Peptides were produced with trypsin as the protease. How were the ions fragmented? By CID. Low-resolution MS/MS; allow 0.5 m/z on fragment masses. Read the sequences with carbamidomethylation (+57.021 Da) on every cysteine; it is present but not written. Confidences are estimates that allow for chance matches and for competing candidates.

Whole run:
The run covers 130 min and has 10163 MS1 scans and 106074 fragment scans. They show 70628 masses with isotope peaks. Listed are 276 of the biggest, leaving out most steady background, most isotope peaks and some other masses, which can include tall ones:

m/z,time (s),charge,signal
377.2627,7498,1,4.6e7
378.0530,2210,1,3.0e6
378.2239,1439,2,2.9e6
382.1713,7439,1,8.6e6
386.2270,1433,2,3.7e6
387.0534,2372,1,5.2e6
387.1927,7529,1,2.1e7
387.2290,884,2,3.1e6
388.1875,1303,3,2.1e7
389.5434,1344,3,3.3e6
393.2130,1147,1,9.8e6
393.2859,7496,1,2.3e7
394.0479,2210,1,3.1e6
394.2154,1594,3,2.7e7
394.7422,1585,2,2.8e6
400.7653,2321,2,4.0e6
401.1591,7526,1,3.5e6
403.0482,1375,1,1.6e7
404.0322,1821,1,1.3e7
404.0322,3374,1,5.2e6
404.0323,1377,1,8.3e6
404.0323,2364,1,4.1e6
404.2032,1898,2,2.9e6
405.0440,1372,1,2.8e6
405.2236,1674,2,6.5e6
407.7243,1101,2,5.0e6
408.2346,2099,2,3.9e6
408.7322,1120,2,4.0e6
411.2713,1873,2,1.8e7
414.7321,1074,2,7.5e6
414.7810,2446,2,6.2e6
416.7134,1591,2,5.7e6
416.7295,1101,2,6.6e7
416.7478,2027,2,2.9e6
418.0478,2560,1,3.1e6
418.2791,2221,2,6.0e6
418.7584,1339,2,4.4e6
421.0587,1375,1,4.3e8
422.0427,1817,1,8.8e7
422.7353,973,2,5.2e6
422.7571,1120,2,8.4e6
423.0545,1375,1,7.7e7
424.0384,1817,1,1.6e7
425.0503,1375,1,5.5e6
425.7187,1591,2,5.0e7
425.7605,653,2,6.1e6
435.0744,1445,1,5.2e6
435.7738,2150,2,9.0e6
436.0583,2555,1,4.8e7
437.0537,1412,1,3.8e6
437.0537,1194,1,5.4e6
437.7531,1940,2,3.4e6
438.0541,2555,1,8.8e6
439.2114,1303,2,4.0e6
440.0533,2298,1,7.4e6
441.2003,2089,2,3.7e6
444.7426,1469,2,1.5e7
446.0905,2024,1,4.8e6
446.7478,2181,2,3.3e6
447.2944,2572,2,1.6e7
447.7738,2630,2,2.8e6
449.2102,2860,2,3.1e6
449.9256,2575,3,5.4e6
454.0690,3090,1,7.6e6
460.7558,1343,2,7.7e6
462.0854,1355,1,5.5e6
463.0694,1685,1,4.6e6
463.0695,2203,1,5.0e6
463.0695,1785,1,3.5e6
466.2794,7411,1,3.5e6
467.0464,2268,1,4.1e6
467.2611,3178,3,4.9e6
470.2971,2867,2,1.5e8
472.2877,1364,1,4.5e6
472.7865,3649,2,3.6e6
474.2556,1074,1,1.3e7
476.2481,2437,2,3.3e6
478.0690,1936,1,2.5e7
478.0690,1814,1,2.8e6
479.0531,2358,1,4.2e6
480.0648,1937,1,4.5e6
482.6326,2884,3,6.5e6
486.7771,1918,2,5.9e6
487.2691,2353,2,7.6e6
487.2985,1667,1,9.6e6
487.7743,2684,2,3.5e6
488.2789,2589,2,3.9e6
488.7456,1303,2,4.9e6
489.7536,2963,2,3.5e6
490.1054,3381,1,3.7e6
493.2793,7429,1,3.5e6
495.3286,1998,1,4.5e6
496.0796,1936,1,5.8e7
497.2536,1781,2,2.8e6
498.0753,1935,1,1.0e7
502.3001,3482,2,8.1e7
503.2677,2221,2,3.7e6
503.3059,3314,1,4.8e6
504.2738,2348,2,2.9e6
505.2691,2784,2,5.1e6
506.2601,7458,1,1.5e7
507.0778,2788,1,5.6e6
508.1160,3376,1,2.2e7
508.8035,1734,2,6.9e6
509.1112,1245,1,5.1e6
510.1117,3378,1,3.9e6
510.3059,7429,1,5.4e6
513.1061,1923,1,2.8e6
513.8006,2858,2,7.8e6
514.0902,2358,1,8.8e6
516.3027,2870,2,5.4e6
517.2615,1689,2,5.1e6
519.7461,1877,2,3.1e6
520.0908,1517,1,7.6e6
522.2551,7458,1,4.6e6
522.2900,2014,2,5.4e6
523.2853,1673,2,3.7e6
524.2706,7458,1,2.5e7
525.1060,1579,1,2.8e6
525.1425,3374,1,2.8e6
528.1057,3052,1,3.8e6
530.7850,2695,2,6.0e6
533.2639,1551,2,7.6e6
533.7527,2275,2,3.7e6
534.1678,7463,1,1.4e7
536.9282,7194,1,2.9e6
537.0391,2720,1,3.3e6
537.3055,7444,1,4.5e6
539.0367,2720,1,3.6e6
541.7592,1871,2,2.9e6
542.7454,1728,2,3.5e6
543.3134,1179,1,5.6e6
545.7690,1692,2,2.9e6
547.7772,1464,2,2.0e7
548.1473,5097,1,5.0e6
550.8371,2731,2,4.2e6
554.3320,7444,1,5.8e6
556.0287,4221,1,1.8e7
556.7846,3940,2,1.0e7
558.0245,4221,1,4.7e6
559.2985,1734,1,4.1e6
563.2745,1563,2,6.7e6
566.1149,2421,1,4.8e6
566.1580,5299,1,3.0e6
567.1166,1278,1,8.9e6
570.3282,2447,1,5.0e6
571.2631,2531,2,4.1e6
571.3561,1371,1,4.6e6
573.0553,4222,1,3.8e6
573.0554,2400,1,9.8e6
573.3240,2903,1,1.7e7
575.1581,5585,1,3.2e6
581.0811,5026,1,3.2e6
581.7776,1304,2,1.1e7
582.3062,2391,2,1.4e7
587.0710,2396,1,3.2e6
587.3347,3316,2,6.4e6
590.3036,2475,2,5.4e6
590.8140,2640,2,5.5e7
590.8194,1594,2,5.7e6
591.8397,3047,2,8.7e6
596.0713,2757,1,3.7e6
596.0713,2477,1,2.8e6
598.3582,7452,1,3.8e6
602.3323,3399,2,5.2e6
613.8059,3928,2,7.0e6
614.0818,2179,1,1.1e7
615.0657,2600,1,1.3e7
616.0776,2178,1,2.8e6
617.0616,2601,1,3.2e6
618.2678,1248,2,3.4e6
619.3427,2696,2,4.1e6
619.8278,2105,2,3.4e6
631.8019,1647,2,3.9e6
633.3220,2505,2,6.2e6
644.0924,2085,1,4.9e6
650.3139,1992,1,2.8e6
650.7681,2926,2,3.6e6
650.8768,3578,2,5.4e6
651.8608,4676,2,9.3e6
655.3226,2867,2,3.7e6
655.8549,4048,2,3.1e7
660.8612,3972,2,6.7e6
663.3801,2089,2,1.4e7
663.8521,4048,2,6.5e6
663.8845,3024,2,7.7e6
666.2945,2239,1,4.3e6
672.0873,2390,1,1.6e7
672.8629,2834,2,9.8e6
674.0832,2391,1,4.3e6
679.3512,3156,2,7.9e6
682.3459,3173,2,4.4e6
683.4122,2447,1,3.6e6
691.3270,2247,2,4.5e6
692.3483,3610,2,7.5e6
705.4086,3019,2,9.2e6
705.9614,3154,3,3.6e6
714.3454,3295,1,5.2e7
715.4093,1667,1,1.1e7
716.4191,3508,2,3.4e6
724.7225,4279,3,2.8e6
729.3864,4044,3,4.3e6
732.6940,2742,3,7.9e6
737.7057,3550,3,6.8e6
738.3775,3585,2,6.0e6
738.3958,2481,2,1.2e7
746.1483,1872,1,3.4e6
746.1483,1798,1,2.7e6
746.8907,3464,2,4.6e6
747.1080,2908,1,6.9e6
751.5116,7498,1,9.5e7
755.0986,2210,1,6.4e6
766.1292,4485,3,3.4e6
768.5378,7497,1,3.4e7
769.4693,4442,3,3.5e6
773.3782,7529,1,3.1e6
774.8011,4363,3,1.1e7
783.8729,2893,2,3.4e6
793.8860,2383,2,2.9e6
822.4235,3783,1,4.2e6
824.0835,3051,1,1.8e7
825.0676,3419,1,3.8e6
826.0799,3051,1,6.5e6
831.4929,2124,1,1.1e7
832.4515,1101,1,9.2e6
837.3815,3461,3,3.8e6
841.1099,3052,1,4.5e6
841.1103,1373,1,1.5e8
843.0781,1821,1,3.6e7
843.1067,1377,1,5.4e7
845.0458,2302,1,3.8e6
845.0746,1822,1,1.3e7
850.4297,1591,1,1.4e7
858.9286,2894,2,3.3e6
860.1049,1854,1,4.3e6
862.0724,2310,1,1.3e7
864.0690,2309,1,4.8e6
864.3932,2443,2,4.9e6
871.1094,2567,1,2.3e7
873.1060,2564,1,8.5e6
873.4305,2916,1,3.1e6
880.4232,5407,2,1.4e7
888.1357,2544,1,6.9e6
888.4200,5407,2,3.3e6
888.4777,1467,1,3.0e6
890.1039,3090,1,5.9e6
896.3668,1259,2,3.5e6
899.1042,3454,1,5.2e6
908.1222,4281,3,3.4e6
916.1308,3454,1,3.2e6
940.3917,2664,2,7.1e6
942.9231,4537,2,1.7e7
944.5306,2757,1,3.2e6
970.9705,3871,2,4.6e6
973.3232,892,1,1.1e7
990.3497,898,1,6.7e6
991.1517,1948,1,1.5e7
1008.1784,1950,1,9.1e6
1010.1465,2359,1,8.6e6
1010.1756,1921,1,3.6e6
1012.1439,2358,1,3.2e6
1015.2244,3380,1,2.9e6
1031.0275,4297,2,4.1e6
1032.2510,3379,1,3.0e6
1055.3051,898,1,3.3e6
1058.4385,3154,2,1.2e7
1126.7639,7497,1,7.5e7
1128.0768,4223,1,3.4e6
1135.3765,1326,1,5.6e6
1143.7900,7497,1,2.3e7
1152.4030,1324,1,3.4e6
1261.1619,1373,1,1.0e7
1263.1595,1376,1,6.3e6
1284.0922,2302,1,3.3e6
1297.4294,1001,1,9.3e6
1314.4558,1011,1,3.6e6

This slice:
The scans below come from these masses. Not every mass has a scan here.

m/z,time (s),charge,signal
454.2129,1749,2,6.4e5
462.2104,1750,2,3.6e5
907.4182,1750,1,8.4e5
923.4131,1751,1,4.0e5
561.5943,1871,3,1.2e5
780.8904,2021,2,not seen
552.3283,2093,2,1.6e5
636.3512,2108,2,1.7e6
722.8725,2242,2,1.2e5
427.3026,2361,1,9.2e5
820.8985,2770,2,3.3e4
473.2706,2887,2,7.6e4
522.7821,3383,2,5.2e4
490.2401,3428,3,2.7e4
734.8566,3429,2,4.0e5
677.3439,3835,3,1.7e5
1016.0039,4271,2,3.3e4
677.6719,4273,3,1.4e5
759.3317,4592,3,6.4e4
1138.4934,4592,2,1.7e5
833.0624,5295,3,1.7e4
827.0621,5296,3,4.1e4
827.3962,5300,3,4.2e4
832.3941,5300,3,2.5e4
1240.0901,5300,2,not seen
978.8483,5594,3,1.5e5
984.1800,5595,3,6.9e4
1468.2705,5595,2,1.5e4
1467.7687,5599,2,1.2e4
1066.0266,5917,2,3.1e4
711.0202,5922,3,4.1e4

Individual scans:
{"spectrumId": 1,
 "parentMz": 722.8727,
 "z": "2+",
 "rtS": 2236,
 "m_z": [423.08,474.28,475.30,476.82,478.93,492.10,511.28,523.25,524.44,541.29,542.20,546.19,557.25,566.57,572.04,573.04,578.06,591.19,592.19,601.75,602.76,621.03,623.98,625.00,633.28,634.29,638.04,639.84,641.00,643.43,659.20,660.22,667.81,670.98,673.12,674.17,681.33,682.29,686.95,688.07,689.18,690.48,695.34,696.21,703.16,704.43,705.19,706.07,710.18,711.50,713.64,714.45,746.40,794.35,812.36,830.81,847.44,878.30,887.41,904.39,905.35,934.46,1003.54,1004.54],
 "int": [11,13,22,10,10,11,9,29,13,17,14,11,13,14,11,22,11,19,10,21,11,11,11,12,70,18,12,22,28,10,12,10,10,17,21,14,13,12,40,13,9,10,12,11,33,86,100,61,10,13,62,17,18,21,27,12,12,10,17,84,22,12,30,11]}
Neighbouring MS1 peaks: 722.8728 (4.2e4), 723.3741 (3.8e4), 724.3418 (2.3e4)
Proposed peptides:
1. EIAQVGTISANGER (almost certain)
Identified fragments:
y4 475.30
b5-18 523.25
b5-18 M+1 524.44
b5 541.29
y5 546.19
y6 633.28
y6 M+1 634.29
b7-18 681.33
precursor-18^2 713.64
y7 746.40
b8 812.36
y8 847.44
y9-17 887.41
y9 904.39
y9 M+1 905.35
y10 1003.54
y10 M+1 1004.54

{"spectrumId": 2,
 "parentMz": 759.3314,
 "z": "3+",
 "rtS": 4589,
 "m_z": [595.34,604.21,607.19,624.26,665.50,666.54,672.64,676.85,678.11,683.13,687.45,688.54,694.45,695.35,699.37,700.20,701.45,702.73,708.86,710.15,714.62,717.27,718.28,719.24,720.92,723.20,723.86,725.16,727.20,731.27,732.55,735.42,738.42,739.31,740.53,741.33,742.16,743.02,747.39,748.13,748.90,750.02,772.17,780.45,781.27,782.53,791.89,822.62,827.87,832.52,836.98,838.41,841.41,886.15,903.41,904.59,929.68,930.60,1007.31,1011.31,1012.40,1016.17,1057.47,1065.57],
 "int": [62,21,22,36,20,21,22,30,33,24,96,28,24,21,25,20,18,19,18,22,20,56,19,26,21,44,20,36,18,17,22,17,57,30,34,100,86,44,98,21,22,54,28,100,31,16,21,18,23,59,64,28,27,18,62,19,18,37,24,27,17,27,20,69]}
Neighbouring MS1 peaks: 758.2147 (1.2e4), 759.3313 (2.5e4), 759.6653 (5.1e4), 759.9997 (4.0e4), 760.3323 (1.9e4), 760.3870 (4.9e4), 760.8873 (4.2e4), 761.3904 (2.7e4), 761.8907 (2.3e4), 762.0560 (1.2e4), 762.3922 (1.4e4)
Proposed peptides:
1. SADGSWLWCTTDDSVYDAVK (highly likely)
Identified fragments:
y5 595.34
b6 604.21
y11^2 607.19
y12^2 687.45
y6 694.45
b7 717.27
b7 M+1 718.28
y13^2 780.45
b14^2 791.89
y14^2 836.98
b15^2 841.41
b8 903.41
b8 M+1 904.59
y9 1011.31
y9 M+1 1012.40
b18^2 1016.17
b19^2 1065.57

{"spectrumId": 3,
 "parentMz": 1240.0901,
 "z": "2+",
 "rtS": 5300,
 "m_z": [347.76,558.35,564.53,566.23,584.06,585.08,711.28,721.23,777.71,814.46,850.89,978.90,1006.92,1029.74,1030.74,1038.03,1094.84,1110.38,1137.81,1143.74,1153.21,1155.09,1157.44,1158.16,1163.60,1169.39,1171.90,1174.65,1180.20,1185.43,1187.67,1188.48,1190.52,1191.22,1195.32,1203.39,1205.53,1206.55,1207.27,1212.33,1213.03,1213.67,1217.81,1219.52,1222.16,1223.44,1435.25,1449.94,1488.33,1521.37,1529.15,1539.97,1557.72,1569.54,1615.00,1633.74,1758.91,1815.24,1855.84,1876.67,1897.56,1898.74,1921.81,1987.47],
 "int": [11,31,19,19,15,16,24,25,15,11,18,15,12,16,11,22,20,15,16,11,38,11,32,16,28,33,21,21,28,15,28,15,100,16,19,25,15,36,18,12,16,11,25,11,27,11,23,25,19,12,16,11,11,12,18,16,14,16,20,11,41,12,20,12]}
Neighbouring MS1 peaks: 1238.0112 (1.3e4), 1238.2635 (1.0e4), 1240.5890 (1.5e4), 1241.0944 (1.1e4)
Proposed peptides:
1. ELLLLENDMNALEEMYPQGEK (highly likely)
Identified fragments:
y5 558.35
b6 711.28
y6 721.23
y9 1110.38
a10 1157.44
b10 1185.43
y10-18 1205.53
y10 1223.44
y16 1897.56
y16 M+1 1898.74
b16 1921.81

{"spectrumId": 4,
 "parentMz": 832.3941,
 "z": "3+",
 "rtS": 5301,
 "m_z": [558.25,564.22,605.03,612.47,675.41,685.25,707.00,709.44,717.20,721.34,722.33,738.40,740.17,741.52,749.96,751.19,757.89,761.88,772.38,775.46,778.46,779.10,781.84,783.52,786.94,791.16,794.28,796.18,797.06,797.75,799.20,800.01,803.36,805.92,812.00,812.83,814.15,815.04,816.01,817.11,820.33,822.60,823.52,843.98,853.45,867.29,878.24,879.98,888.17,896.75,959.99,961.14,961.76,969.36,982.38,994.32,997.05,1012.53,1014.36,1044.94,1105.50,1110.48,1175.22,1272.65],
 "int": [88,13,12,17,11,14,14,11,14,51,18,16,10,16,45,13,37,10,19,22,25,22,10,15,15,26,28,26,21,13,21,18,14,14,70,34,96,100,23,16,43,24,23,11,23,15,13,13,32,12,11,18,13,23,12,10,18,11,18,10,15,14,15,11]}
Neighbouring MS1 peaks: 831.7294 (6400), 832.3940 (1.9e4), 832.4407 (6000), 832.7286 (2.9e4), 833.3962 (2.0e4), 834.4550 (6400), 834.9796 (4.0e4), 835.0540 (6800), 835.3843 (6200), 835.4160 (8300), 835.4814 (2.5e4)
Relative to scan 3, the neutral mass is about 15.99 Da heavier. The peaks in common include that scan's y5, y6 and y9.
Proposed peptides:
1. ELLLLENDM[Oxidation]NALEEMYPQGEK (highly likely)
Identified fragments:
y5 558.25
y10^2 612.47
y6 721.34
y6 M+1 722.33
b13^2 757.89
y13^2 778.46
b14^2 822.60
b15^2 888.17
b16^2 969.36
y9 1110.48
b11 1272.65

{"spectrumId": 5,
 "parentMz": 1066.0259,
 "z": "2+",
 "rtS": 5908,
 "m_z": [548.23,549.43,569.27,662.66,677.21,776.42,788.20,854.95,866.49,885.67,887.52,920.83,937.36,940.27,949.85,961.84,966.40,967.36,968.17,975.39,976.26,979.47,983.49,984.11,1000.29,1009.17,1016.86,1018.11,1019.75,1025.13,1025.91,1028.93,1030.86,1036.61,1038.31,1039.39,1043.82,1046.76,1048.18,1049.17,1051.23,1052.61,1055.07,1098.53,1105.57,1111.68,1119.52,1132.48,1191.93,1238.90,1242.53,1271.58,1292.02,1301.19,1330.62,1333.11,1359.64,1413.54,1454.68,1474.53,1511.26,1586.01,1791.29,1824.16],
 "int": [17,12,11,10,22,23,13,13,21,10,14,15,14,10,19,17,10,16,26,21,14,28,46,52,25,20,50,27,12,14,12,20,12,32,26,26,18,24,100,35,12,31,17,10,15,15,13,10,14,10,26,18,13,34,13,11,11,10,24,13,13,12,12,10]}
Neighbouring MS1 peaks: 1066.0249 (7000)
Proposed peptides:
1. VDAVEDEELLELVEMELR (highly likely)
Identified fragments:
y4 548.23
y5 677.21
y6 776.42
b8 887.52
b9 1000.29
y17^2 1016.86
b11 1242.53
b13 1454.68

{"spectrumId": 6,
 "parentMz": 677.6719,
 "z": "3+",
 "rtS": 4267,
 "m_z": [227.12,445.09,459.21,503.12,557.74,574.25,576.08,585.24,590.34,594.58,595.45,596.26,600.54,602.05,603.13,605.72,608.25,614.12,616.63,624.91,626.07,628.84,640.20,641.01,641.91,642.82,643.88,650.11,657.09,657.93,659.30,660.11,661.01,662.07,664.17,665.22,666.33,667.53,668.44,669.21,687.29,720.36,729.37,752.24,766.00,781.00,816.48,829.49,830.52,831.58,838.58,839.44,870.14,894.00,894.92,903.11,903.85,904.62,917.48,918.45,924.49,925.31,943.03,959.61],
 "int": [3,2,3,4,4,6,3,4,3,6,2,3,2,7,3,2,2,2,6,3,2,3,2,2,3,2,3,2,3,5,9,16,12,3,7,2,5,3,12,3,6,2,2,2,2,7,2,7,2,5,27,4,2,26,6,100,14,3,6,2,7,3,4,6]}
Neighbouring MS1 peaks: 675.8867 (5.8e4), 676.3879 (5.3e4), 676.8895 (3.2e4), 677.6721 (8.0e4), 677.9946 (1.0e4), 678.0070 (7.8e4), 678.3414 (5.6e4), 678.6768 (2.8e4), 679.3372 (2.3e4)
Proposed peptides:
1. LLEN[Deamidated]GDRWETEIAENLK (almost certain)
Identified fragments:
b2 227.12
y5 574.25
y6 687.29
y7 816.48
y14^2 838.58
y15-18^2 894.00
y15^2 903.11
y8 917.48
y8 M+1 918.45

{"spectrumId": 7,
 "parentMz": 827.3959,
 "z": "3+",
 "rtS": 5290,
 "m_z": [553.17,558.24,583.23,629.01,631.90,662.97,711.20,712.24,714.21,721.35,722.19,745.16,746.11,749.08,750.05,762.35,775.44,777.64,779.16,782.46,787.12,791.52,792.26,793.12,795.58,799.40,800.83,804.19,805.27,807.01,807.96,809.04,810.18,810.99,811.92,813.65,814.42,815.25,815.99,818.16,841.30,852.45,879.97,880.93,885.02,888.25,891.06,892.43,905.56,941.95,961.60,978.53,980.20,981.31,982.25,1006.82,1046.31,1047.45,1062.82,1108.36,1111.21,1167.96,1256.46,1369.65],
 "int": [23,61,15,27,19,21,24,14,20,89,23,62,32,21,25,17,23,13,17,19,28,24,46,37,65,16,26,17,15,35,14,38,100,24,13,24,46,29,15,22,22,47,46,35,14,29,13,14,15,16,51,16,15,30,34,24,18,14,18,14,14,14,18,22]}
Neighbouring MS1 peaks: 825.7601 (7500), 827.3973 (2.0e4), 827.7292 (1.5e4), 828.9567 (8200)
Proposed peptides:
1. ELLLLENDMNALEEMYPQGEK with an M+1 precursor (highly likely)
Identified fragments:
y5 558.24
b11^2 629.01
y6 721.35
y6 M+1 722.19
b13^2 750.05
b14^2 814.42
y7 852.45
b15^2 879.97
y15^2 885.02
b16^2 961.60
y8 981.31
y18^2 1062.82
b11 1256.46
b12 1369.65

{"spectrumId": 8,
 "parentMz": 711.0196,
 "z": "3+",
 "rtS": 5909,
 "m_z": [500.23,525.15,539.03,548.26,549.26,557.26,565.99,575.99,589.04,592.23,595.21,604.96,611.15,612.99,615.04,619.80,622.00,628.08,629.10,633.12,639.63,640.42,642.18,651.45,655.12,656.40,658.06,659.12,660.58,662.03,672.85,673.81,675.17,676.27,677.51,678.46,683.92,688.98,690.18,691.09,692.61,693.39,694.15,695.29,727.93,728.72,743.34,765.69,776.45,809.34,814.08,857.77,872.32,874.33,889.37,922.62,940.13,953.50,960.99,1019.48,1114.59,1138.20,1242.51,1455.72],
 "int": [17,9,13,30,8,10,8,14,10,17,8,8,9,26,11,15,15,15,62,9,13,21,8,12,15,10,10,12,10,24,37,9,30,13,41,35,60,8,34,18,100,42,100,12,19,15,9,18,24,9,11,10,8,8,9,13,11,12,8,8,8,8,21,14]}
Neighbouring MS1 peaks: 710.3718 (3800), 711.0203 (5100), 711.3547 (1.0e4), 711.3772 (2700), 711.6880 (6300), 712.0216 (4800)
Same neutral mass as scan 5, at another charge and at about the same time. The peaks in common include that scan's b11, y4, y5 and y6.
Proposed peptides:
1. VDAVEDEELLELVEMELR (highly likely)
Identified fragments:
y4 548.26
y4 M+1 549.26
b10^2 or y9-18^2 557.26
b6-18 611.15
b11-18^2 612.99
b11^2 622.00
b6 629.10
y5 677.51
b13^2 727.93
y6 776.45
y13^2 809.34
b15^2 857.77
y14^2 874.33
y7 889.37
b16^2 922.62
y9-17 1114.59
b11 1242.51

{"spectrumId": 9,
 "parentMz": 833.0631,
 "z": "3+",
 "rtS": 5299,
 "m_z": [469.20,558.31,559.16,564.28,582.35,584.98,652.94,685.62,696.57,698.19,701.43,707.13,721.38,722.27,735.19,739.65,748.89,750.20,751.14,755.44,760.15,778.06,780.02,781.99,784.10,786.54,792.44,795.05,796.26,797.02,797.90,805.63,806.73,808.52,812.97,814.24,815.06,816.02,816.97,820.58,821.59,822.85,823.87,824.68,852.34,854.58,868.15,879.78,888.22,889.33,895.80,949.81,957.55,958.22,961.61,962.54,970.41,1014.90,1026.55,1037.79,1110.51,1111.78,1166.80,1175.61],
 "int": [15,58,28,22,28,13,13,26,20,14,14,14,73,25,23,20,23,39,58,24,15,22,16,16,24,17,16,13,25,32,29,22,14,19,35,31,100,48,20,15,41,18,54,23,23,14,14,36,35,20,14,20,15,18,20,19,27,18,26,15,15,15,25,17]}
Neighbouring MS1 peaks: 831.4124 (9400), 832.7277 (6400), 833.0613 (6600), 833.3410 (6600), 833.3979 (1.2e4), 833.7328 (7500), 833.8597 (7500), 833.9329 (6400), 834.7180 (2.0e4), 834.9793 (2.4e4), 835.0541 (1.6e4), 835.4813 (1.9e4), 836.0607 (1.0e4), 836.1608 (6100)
Proposed peptides:
1. ELLLLENDM[Oxidation]NALEEMYPQGEK with an M+2 precursor (about even)
2. ELLLLENDMNALEEM[Oxidation]YPQGEK with an M+2 precursor (less likely)
The site of the modification is ambiguous.
Identified fragments (best match):
b4 469.20
y5 558.31
y5 M+1 559.16
b5 582.35
y6 721.38
y6 M+1 722.27
y7 852.34
b15^2 888.22
y16^2 957.55
y9 1110.51

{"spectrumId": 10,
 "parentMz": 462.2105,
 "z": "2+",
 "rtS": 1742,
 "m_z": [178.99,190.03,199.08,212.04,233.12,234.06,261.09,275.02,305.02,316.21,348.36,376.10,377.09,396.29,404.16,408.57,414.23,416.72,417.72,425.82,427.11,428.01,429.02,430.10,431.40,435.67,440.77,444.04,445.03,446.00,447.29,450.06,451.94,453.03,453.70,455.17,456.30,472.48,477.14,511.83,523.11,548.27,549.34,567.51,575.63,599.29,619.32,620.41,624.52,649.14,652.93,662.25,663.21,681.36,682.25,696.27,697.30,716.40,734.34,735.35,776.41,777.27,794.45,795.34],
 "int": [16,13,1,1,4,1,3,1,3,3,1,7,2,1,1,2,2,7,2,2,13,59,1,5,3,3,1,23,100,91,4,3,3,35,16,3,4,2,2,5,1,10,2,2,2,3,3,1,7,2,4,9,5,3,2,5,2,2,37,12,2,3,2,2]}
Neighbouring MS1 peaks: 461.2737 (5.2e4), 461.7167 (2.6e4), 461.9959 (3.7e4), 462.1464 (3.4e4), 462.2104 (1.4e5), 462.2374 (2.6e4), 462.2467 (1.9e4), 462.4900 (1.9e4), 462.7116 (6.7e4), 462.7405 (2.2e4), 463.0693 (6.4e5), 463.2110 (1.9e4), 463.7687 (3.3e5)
Proposed peptides:
1. [Acetyl]-M[Oxidation]DATATGAK (almost certain)
Identified fragments:
b1 190.03
b2 305.02
b3 376.10
b3 M+1 377.09
y5 447.29
precursor-18^2 453.03
b4 477.14
y6 548.27
y6 M+1 549.34
y7 619.32
y7 M+1 620.41
y8 734.34
y8 M+1 735.35
b8 777.27

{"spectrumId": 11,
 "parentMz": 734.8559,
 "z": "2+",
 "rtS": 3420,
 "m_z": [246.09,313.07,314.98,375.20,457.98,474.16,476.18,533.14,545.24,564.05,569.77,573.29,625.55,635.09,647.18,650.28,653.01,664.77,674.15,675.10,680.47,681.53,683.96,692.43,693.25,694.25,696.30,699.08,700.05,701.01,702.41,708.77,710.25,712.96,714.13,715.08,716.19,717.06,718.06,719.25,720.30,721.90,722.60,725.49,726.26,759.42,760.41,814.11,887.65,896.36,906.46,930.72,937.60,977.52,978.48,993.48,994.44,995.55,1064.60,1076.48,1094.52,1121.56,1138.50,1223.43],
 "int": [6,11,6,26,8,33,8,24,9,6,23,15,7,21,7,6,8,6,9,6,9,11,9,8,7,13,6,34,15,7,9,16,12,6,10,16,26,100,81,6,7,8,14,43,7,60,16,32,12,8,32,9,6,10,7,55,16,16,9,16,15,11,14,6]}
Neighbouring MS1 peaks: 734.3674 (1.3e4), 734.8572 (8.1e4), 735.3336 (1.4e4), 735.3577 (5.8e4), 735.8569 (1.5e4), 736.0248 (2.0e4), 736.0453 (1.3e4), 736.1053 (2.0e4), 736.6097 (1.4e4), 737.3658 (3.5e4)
Proposed peptides:
1. EAFQSFGEVVEAR (almost certain)
Identified fragments:
y2 246.09
y3 375.20
y4 474.16
b4 476.18
b5-18 545.24
y5 573.29
y11^2 635.09
b6-18 692.43
y6 702.41
b6 710.25
precursor-18^2 725.49
y7 759.42
y7 M+1 760.41
b8 896.36
y8 906.46
b9-18 977.52
y9 993.48
y9 M+1 994.44
b10-18 1076.48
b10 1094.52
y10 1121.56
b11 1223.43

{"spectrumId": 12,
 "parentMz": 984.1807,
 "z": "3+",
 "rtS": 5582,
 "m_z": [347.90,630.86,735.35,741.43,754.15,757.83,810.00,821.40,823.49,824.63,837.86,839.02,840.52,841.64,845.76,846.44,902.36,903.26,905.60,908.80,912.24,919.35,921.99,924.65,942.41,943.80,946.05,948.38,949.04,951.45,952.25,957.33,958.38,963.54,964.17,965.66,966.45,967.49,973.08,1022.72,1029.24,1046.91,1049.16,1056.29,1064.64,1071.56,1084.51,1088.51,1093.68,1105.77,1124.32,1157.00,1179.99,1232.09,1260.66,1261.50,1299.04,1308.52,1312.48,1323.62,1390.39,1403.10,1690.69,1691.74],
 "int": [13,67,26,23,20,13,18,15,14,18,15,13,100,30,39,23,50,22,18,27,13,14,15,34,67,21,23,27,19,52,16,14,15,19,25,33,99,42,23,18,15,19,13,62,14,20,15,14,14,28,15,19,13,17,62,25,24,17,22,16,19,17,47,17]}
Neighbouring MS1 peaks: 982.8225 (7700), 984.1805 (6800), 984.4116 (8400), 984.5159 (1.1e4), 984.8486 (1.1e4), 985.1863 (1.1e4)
Proposed peptides:
1. AGPFVGLVVPNTYEM[Oxidation]VPVLESPSFVASK (highly likely)
Identified fragments:
y12^2 630.86
y7 735.35
b8 741.43
y14^2 754.15
b9 840.52
b9 M+1 841.64
b16^2 845.76
y9 951.45
y19^2 1056.29
y10 1064.64
y20^2 1105.77
b22^2 1157.00
y12 1260.66
y12 M+1 1261.50
b25^2 1323.62
b16 1690.69
b16 M+1 1691.74

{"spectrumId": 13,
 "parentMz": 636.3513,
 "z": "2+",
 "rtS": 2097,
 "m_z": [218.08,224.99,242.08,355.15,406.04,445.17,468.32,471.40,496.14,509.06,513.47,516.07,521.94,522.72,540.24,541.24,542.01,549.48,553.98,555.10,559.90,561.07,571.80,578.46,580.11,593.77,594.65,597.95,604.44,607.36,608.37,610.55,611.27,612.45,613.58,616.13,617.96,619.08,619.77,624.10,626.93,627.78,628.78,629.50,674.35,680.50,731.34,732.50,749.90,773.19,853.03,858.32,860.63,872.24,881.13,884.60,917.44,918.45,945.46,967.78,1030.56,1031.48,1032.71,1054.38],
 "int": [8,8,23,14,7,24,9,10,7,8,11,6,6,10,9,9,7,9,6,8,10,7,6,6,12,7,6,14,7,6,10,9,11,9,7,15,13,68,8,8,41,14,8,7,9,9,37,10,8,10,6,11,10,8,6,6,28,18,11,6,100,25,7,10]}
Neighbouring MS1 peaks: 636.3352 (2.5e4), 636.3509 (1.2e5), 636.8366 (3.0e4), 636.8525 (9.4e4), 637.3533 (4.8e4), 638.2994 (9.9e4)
Proposed peptides:
1. IQLGEGSAAQVAK (almost certain)
Identified fragments:
y2 218.08
b2-17 224.99
b2 242.08
b3 355.15
y4 445.17
b6-18 or y12^2 580.11
precursor-18^2 626.93
y7 674.35
y8 731.34
y8 M+1 732.50
y9 860.63
y10 917.44
y10 M+1 918.45
y11 1030.56
y11 M+1 1031.48
b11 1054.38

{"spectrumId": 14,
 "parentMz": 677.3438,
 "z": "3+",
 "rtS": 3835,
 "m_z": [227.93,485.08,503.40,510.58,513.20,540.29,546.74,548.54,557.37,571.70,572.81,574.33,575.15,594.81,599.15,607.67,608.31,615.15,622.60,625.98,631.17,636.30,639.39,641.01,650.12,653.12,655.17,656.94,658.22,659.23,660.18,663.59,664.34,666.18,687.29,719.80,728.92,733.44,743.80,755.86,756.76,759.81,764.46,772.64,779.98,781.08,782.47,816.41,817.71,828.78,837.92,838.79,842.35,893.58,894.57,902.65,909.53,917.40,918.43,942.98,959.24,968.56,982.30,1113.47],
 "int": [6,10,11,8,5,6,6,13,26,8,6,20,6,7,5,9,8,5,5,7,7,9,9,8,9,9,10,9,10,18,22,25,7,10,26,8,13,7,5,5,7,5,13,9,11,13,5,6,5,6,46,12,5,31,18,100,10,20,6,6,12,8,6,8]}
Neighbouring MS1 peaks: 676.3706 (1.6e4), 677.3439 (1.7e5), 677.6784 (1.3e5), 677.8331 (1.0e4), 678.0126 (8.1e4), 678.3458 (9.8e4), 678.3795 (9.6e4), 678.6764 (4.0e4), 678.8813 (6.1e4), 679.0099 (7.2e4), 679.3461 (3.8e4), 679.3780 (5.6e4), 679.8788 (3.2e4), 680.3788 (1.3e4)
Compared with scan 6, this peptide measures about 0.98 Da lighter. Shared peaks include that scan's y5, y6, y7, y8 and y15^2.
Proposed peptides:
1. LLENGDRWETEIAENLK (almost certain)
Identified fragments:
y4 503.40
b9^2 557.37
y5 574.33
y5 M+1 575.15
y6 687.29
b12^2 728.92
b13^2 764.46
y13^2 781.08
y7 816.41
y14^2 837.92
y15-18^2 893.58
y15^2 902.65
y8 917.40
y8 M+1 918.43
y16^2 959.24
b9 1113.47

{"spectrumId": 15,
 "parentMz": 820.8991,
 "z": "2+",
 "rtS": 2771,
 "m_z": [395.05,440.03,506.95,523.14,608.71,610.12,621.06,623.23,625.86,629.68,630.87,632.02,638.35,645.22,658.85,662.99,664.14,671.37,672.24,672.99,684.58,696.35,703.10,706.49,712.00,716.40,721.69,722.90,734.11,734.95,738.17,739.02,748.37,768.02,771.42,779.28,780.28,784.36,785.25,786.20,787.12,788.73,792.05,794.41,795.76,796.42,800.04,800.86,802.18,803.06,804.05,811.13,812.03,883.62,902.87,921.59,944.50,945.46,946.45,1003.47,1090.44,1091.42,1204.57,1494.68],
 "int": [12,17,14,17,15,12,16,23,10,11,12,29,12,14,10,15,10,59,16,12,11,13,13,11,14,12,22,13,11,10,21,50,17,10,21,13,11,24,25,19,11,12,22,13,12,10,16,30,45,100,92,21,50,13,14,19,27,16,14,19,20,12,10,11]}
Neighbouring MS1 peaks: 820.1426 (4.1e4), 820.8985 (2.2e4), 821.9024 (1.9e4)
Proposed peptides:
1. AFFANSGTEANEAAIK (almost certain)
Identified fragments:
a5 523.14
b6 638.35
y6 645.22
y14^2 712.00
y7 716.40
b8-17 779.28
b8 796.42
precursor-18^2 812.03
y10 1003.47
y11 1090.44
y11 M+1 1091.42
y12 1204.57
b15 1494.68

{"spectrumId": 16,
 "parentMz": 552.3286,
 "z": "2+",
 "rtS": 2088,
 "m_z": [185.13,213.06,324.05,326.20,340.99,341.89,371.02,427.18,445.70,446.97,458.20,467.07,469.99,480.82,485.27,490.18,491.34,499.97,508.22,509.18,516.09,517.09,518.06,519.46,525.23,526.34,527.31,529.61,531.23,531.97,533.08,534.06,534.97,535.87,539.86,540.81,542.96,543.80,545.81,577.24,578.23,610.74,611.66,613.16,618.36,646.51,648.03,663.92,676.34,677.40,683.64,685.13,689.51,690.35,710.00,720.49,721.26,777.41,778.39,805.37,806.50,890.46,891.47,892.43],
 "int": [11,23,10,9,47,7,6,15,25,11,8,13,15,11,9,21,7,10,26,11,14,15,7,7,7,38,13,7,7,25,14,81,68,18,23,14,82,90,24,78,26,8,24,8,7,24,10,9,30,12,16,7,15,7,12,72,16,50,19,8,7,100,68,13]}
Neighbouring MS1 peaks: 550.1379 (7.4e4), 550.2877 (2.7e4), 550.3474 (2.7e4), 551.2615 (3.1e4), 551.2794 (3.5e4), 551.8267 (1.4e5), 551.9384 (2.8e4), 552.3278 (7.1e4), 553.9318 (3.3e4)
Proposed peptides:
1. IVLTVSNAASK with an M+1 precursor (almost certain)
Identified fragments:
a2 185.13
b2 213.06
b3 326.20
b4 427.18
y9^2 445.70
y5 490.18
y5 M+1 491.34
b5 526.34
b5 M+1 527.31
precursor-18^2 542.96
precursor-17^2 543.80
y6 577.24
y6 M+1 578.23
y7 676.34
y7 M+1 677.40
y8 777.41
y8 M+1 778.39
y9 890.46
y9 M+1 891.47

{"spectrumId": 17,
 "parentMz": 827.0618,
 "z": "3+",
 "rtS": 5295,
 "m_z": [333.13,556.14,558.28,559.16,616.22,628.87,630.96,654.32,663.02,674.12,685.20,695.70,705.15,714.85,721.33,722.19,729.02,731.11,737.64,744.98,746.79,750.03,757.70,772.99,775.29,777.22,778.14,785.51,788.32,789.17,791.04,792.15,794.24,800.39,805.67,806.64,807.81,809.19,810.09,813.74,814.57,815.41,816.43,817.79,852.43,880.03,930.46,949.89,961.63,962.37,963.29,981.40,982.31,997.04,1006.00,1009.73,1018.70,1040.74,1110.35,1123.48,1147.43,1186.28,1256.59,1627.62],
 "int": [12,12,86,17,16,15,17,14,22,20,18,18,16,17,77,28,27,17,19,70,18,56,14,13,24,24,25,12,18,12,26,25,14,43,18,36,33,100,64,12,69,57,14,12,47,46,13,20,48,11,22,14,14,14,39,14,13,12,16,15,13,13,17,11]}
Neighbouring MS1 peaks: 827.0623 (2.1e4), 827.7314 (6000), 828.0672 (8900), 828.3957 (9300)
Same neutral mass as scan 3, at another charge and at about the same time. The peaks in common include scan 3's y5, y6 and y9.
Proposed peptides:
1. ELLLLENDMNALEEMYPQGEK (almost certain)
Identified fragments:
y3 333.13
y5 558.28
y5 M+1 559.16
b11^2 628.87
b12^2 685.20
y12^2 705.15
y6 721.33
y6 M+1 722.19
b13^2 750.03
b14-18^2 805.67
b14^2 814.57
y7 852.43
b15^2 880.03
y16^2 949.89
b16^2 961.63
y8 981.40
y17-18^2 997.04
y17^2 1006.00
y9 1110.35
b11 1256.59
b14 1627.62

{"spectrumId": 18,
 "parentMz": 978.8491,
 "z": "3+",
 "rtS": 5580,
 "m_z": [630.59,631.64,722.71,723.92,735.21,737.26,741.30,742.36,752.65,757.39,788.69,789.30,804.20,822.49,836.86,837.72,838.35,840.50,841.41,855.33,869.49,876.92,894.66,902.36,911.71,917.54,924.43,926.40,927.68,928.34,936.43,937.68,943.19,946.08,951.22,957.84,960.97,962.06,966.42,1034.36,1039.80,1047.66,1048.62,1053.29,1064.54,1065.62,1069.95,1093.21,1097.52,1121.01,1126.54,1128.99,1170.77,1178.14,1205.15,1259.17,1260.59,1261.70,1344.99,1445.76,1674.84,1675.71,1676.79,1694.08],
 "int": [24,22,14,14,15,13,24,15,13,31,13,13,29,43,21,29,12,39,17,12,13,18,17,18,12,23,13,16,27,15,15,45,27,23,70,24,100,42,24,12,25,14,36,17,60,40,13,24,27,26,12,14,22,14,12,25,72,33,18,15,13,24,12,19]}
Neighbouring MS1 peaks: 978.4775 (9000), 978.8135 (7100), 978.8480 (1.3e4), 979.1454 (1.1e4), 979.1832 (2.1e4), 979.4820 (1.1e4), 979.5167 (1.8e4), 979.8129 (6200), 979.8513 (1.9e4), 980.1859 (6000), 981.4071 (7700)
Compared with scan 12, this peptide measures about 15.99 Da lighter. The peaks in common include scan 12's b8, b9, y7, y9, y10 and y12. Shifted by that mass, divided by the ion's charge: that scan's b16 to 1674.84, y20^2 to 1097.52.
Proposed peptides:
1. AGPFVGLVVPNTYEMVPVLESPSFVASK (highly likely)
Identified fragments:
b14^2 722.71
y7 735.21
b8 741.30
b8 M+1 742.36
b15^2 788.69
y8 822.49
b16^2 838.35
b9 840.50
b9 M+1 841.41
b10 937.68
y9 951.22
y10 1064.54
y10 M+1 1065.62
y20^2 1097.52
y12 1260.59
y12 M+1 1261.70
b16 1674.84

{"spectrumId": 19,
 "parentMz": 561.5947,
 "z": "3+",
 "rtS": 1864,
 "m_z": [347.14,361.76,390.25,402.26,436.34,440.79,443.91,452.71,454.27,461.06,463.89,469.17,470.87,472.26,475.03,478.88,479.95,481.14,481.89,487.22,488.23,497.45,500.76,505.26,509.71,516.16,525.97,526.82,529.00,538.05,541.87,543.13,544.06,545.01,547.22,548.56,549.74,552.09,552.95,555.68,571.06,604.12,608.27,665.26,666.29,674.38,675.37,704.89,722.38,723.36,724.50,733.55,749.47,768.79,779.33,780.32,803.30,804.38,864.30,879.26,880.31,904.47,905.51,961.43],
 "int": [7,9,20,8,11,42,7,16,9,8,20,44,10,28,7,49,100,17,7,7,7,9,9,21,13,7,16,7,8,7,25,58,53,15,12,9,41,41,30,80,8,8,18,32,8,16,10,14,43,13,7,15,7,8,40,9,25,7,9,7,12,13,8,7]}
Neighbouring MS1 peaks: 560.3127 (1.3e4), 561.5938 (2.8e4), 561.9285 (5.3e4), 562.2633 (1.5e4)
Proposed peptides:
1. AKDEVMETGGGGDFAAK (almost certain)
Identified fragments:
y8^2 361.76
y9^2 390.25
b7^2 402.26
y4 436.34
y10^2 440.79
b8^2 452.71
b9-18^2 472.26
b10-18^2 500.76
y11^2 505.26
b10^2 509.71
b5 543.13
precursor-18^3 555.68
y12^2 571.06
y6 608.27
y7 665.26
y7 M+1 666.29
b6 674.38
y8 722.38
y8 M+1 723.36
b15^2 or y15-18^2 733.55
b16^2 768.79
y9 779.33
y9 M+1 780.32
b7 803.30
b7 M+1 804.38
y10 880.31
b8 904.47
b8 M+1 905.51
b9 961.43

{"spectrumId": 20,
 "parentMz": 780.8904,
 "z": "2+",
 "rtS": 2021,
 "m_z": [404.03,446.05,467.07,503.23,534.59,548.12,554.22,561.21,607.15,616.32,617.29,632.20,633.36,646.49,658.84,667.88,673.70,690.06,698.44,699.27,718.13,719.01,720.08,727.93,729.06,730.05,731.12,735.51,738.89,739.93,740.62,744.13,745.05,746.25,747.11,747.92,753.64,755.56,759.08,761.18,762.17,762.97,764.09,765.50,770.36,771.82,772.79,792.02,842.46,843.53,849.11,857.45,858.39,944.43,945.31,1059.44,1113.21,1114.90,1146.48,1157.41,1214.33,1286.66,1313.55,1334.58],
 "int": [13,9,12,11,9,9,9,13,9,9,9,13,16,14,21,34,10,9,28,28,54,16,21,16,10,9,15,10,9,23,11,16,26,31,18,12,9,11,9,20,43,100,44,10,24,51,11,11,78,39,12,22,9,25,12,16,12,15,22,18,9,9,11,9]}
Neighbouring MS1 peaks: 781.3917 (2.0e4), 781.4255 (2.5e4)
Proposed peptides:
1. IITSSDSPQEVEAGK (almost certain)
Identified fragments:
y4 404.03
y5 503.23
y6 632.20
y13^2 667.88
precursor-18^2 771.82
y8 857.45
y8 M+1 858.39
y9 944.43
y9 M+1 945.31
y10 1059.44
y11 1146.48
b11 1157.41
b12 1286.66
y13 1334.58

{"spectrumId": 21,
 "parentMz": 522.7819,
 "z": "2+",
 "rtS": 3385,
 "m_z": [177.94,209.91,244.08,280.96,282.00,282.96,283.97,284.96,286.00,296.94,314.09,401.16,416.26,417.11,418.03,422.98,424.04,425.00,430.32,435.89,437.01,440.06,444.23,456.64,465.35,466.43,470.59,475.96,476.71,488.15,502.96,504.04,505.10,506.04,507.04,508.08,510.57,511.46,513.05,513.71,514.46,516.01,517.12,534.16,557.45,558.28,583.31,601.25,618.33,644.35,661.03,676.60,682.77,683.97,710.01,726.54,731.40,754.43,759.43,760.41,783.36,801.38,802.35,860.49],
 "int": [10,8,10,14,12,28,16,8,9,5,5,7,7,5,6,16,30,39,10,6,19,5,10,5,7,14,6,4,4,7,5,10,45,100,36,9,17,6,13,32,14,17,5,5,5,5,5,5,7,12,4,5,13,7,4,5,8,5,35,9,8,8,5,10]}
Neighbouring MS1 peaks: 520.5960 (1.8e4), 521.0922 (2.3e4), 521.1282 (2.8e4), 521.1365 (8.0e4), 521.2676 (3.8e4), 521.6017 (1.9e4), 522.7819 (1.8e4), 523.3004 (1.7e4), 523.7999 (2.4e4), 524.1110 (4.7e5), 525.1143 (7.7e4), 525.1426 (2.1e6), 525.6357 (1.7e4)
Proposed peptides:
1. DGLDSLSLPK (almost certain)
Identified fragments:
y2 244.08
b3 286.00
b4 401.16
y8^2 437.01
y4 444.23
y9^2 465.35
b5 488.15
precursor-18^2 513.71
y5 557.45
b6-18 583.31
b6 601.25
y6 644.35
y7 759.43
y7 M+1 760.41
b8-18 783.36
b8 801.38
b8 M+1 802.35

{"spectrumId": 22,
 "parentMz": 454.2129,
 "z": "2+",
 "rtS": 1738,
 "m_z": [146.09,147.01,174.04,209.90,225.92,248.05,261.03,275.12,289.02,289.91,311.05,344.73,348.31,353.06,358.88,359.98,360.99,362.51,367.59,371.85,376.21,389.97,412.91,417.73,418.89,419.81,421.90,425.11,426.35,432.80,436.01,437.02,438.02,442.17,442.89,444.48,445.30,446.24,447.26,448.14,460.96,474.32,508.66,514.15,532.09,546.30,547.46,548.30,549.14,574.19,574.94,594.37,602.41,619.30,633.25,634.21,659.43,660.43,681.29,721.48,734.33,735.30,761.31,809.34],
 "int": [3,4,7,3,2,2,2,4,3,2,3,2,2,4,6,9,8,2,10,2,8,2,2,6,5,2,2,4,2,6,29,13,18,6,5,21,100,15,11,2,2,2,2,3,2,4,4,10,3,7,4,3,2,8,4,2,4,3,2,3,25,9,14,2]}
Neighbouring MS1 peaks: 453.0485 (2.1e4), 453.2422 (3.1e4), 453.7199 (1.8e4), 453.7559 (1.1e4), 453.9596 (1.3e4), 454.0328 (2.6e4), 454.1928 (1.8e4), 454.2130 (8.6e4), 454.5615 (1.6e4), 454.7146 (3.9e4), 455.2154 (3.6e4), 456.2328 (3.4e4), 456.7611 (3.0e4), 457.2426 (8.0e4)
Against scan 10, the neutral mass is about 16.00 Da lighter. The peaks in common include that scan's y5, y6, y7 and y8. Moved by the same mass: that scan's b1 to 174.04, b2 to 289.02, b3 to 359.98, b8 to 761.31.
Proposed peptides:
1. [Acetyl]-MDATATGAK (almost certain)
Identified fragments:
a1 146.09
y1 147.01
b1 174.04
a2 261.03
y3 275.12
b2 289.02
b3 359.98
y8^2 367.59
y4 376.21
precursor-18^2 445.30
y5 447.26
y5 M+1 448.14
b5-18 514.15
y6 548.30
y6 M+1 549.14
y7 619.30
b6 633.25
y8 734.33
y8 M+1 735.30
b8 761.31

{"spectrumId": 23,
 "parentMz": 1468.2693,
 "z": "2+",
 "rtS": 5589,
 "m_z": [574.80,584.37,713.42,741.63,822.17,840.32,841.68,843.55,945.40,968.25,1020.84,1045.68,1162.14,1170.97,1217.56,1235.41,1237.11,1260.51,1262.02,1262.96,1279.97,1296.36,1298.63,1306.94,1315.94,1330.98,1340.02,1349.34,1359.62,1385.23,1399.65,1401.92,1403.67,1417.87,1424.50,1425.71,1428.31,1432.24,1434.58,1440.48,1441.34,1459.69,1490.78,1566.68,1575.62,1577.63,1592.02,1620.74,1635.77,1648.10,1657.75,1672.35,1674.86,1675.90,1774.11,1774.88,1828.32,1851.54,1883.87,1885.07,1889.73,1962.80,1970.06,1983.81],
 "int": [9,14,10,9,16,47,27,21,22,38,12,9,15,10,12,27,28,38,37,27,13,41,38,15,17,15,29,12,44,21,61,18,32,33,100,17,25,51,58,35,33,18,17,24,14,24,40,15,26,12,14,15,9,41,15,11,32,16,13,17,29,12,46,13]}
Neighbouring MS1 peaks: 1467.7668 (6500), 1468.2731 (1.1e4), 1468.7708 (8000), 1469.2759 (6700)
Proposed peptides:
1. AGPFVGLVVPNTYEMVPVLESPSFVASK with an M+1 precursor (highly likely)
Identified fragments:
a8 713.42
y8 822.17
b9 840.32
y12 1260.51
b13-17 1298.63
y13 1359.62
y26^2 1403.67
y27^2 1432.24
y14 1490.78
b15 1575.62
b16-17 1657.75
b16 1674.86
y17 1883.87
b19 1983.81

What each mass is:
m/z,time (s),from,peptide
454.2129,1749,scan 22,[Acetyl]-MDATATGAK
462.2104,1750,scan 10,[Acetyl]-M[Oxidation]DATATGAK
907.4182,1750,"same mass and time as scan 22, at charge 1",[Acetyl]-MDATATGAK
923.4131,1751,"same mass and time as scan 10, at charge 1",[Acetyl]-M[Oxidation]DATATGAK
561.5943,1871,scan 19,AKDEVMETGGGGDFAAK
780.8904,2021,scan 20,IITSSDSPQEVEAGK
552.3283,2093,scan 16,IVLTVSNAASK with an M+1 precursor
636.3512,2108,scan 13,IQLGEGSAAQVAK
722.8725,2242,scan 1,EIAQVGTISANGER
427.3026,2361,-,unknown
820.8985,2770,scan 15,AFFANSGTEANEAAIK
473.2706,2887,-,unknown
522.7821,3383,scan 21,DGLDSLSLPK
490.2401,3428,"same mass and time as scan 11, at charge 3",EAFQSFGEVVEAR
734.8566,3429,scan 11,EAFQSFGEVVEAR
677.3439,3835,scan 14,LLENGDRWETEIAENLK
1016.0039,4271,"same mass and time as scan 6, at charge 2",LLEN[Deamidated]GDRWETEIAENLK
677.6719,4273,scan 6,LLEN[Deamidated]GDRWETEIAENLK
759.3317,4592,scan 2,SADGSWLWCTTDDSVYDAVK
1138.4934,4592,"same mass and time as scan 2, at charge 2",SADGSWLWCTTDDSVYDAVK
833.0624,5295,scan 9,ELLLLENDM[Oxidation]NALEEMYPQGEK with an M+2 precursor (uncertain)
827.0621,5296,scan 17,ELLLLENDMNALEEMYPQGEK
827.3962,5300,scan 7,ELLLLENDMNALEEMYPQGEK with an M+1 precursor
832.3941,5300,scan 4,ELLLLENDM[Oxidation]NALEEMYPQGEK
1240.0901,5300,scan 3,ELLLLENDMNALEEMYPQGEK
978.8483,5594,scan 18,AGPFVGLVVPNTYEMVPVLESPSFVASK
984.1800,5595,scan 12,AGPFVGLVVPNTYEM[Oxidation]VPVLESPSFVASK
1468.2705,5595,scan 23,AGPFVGLVVPNTYEMVPVLESPSFVASK with an M+1 precursor
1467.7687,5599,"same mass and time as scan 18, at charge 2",AGPFVGLVVPNTYEMVPVLESPSFVASK
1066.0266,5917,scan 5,VDAVEDEELLELVEMELR
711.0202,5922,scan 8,VDAVEDEELLELVEMELR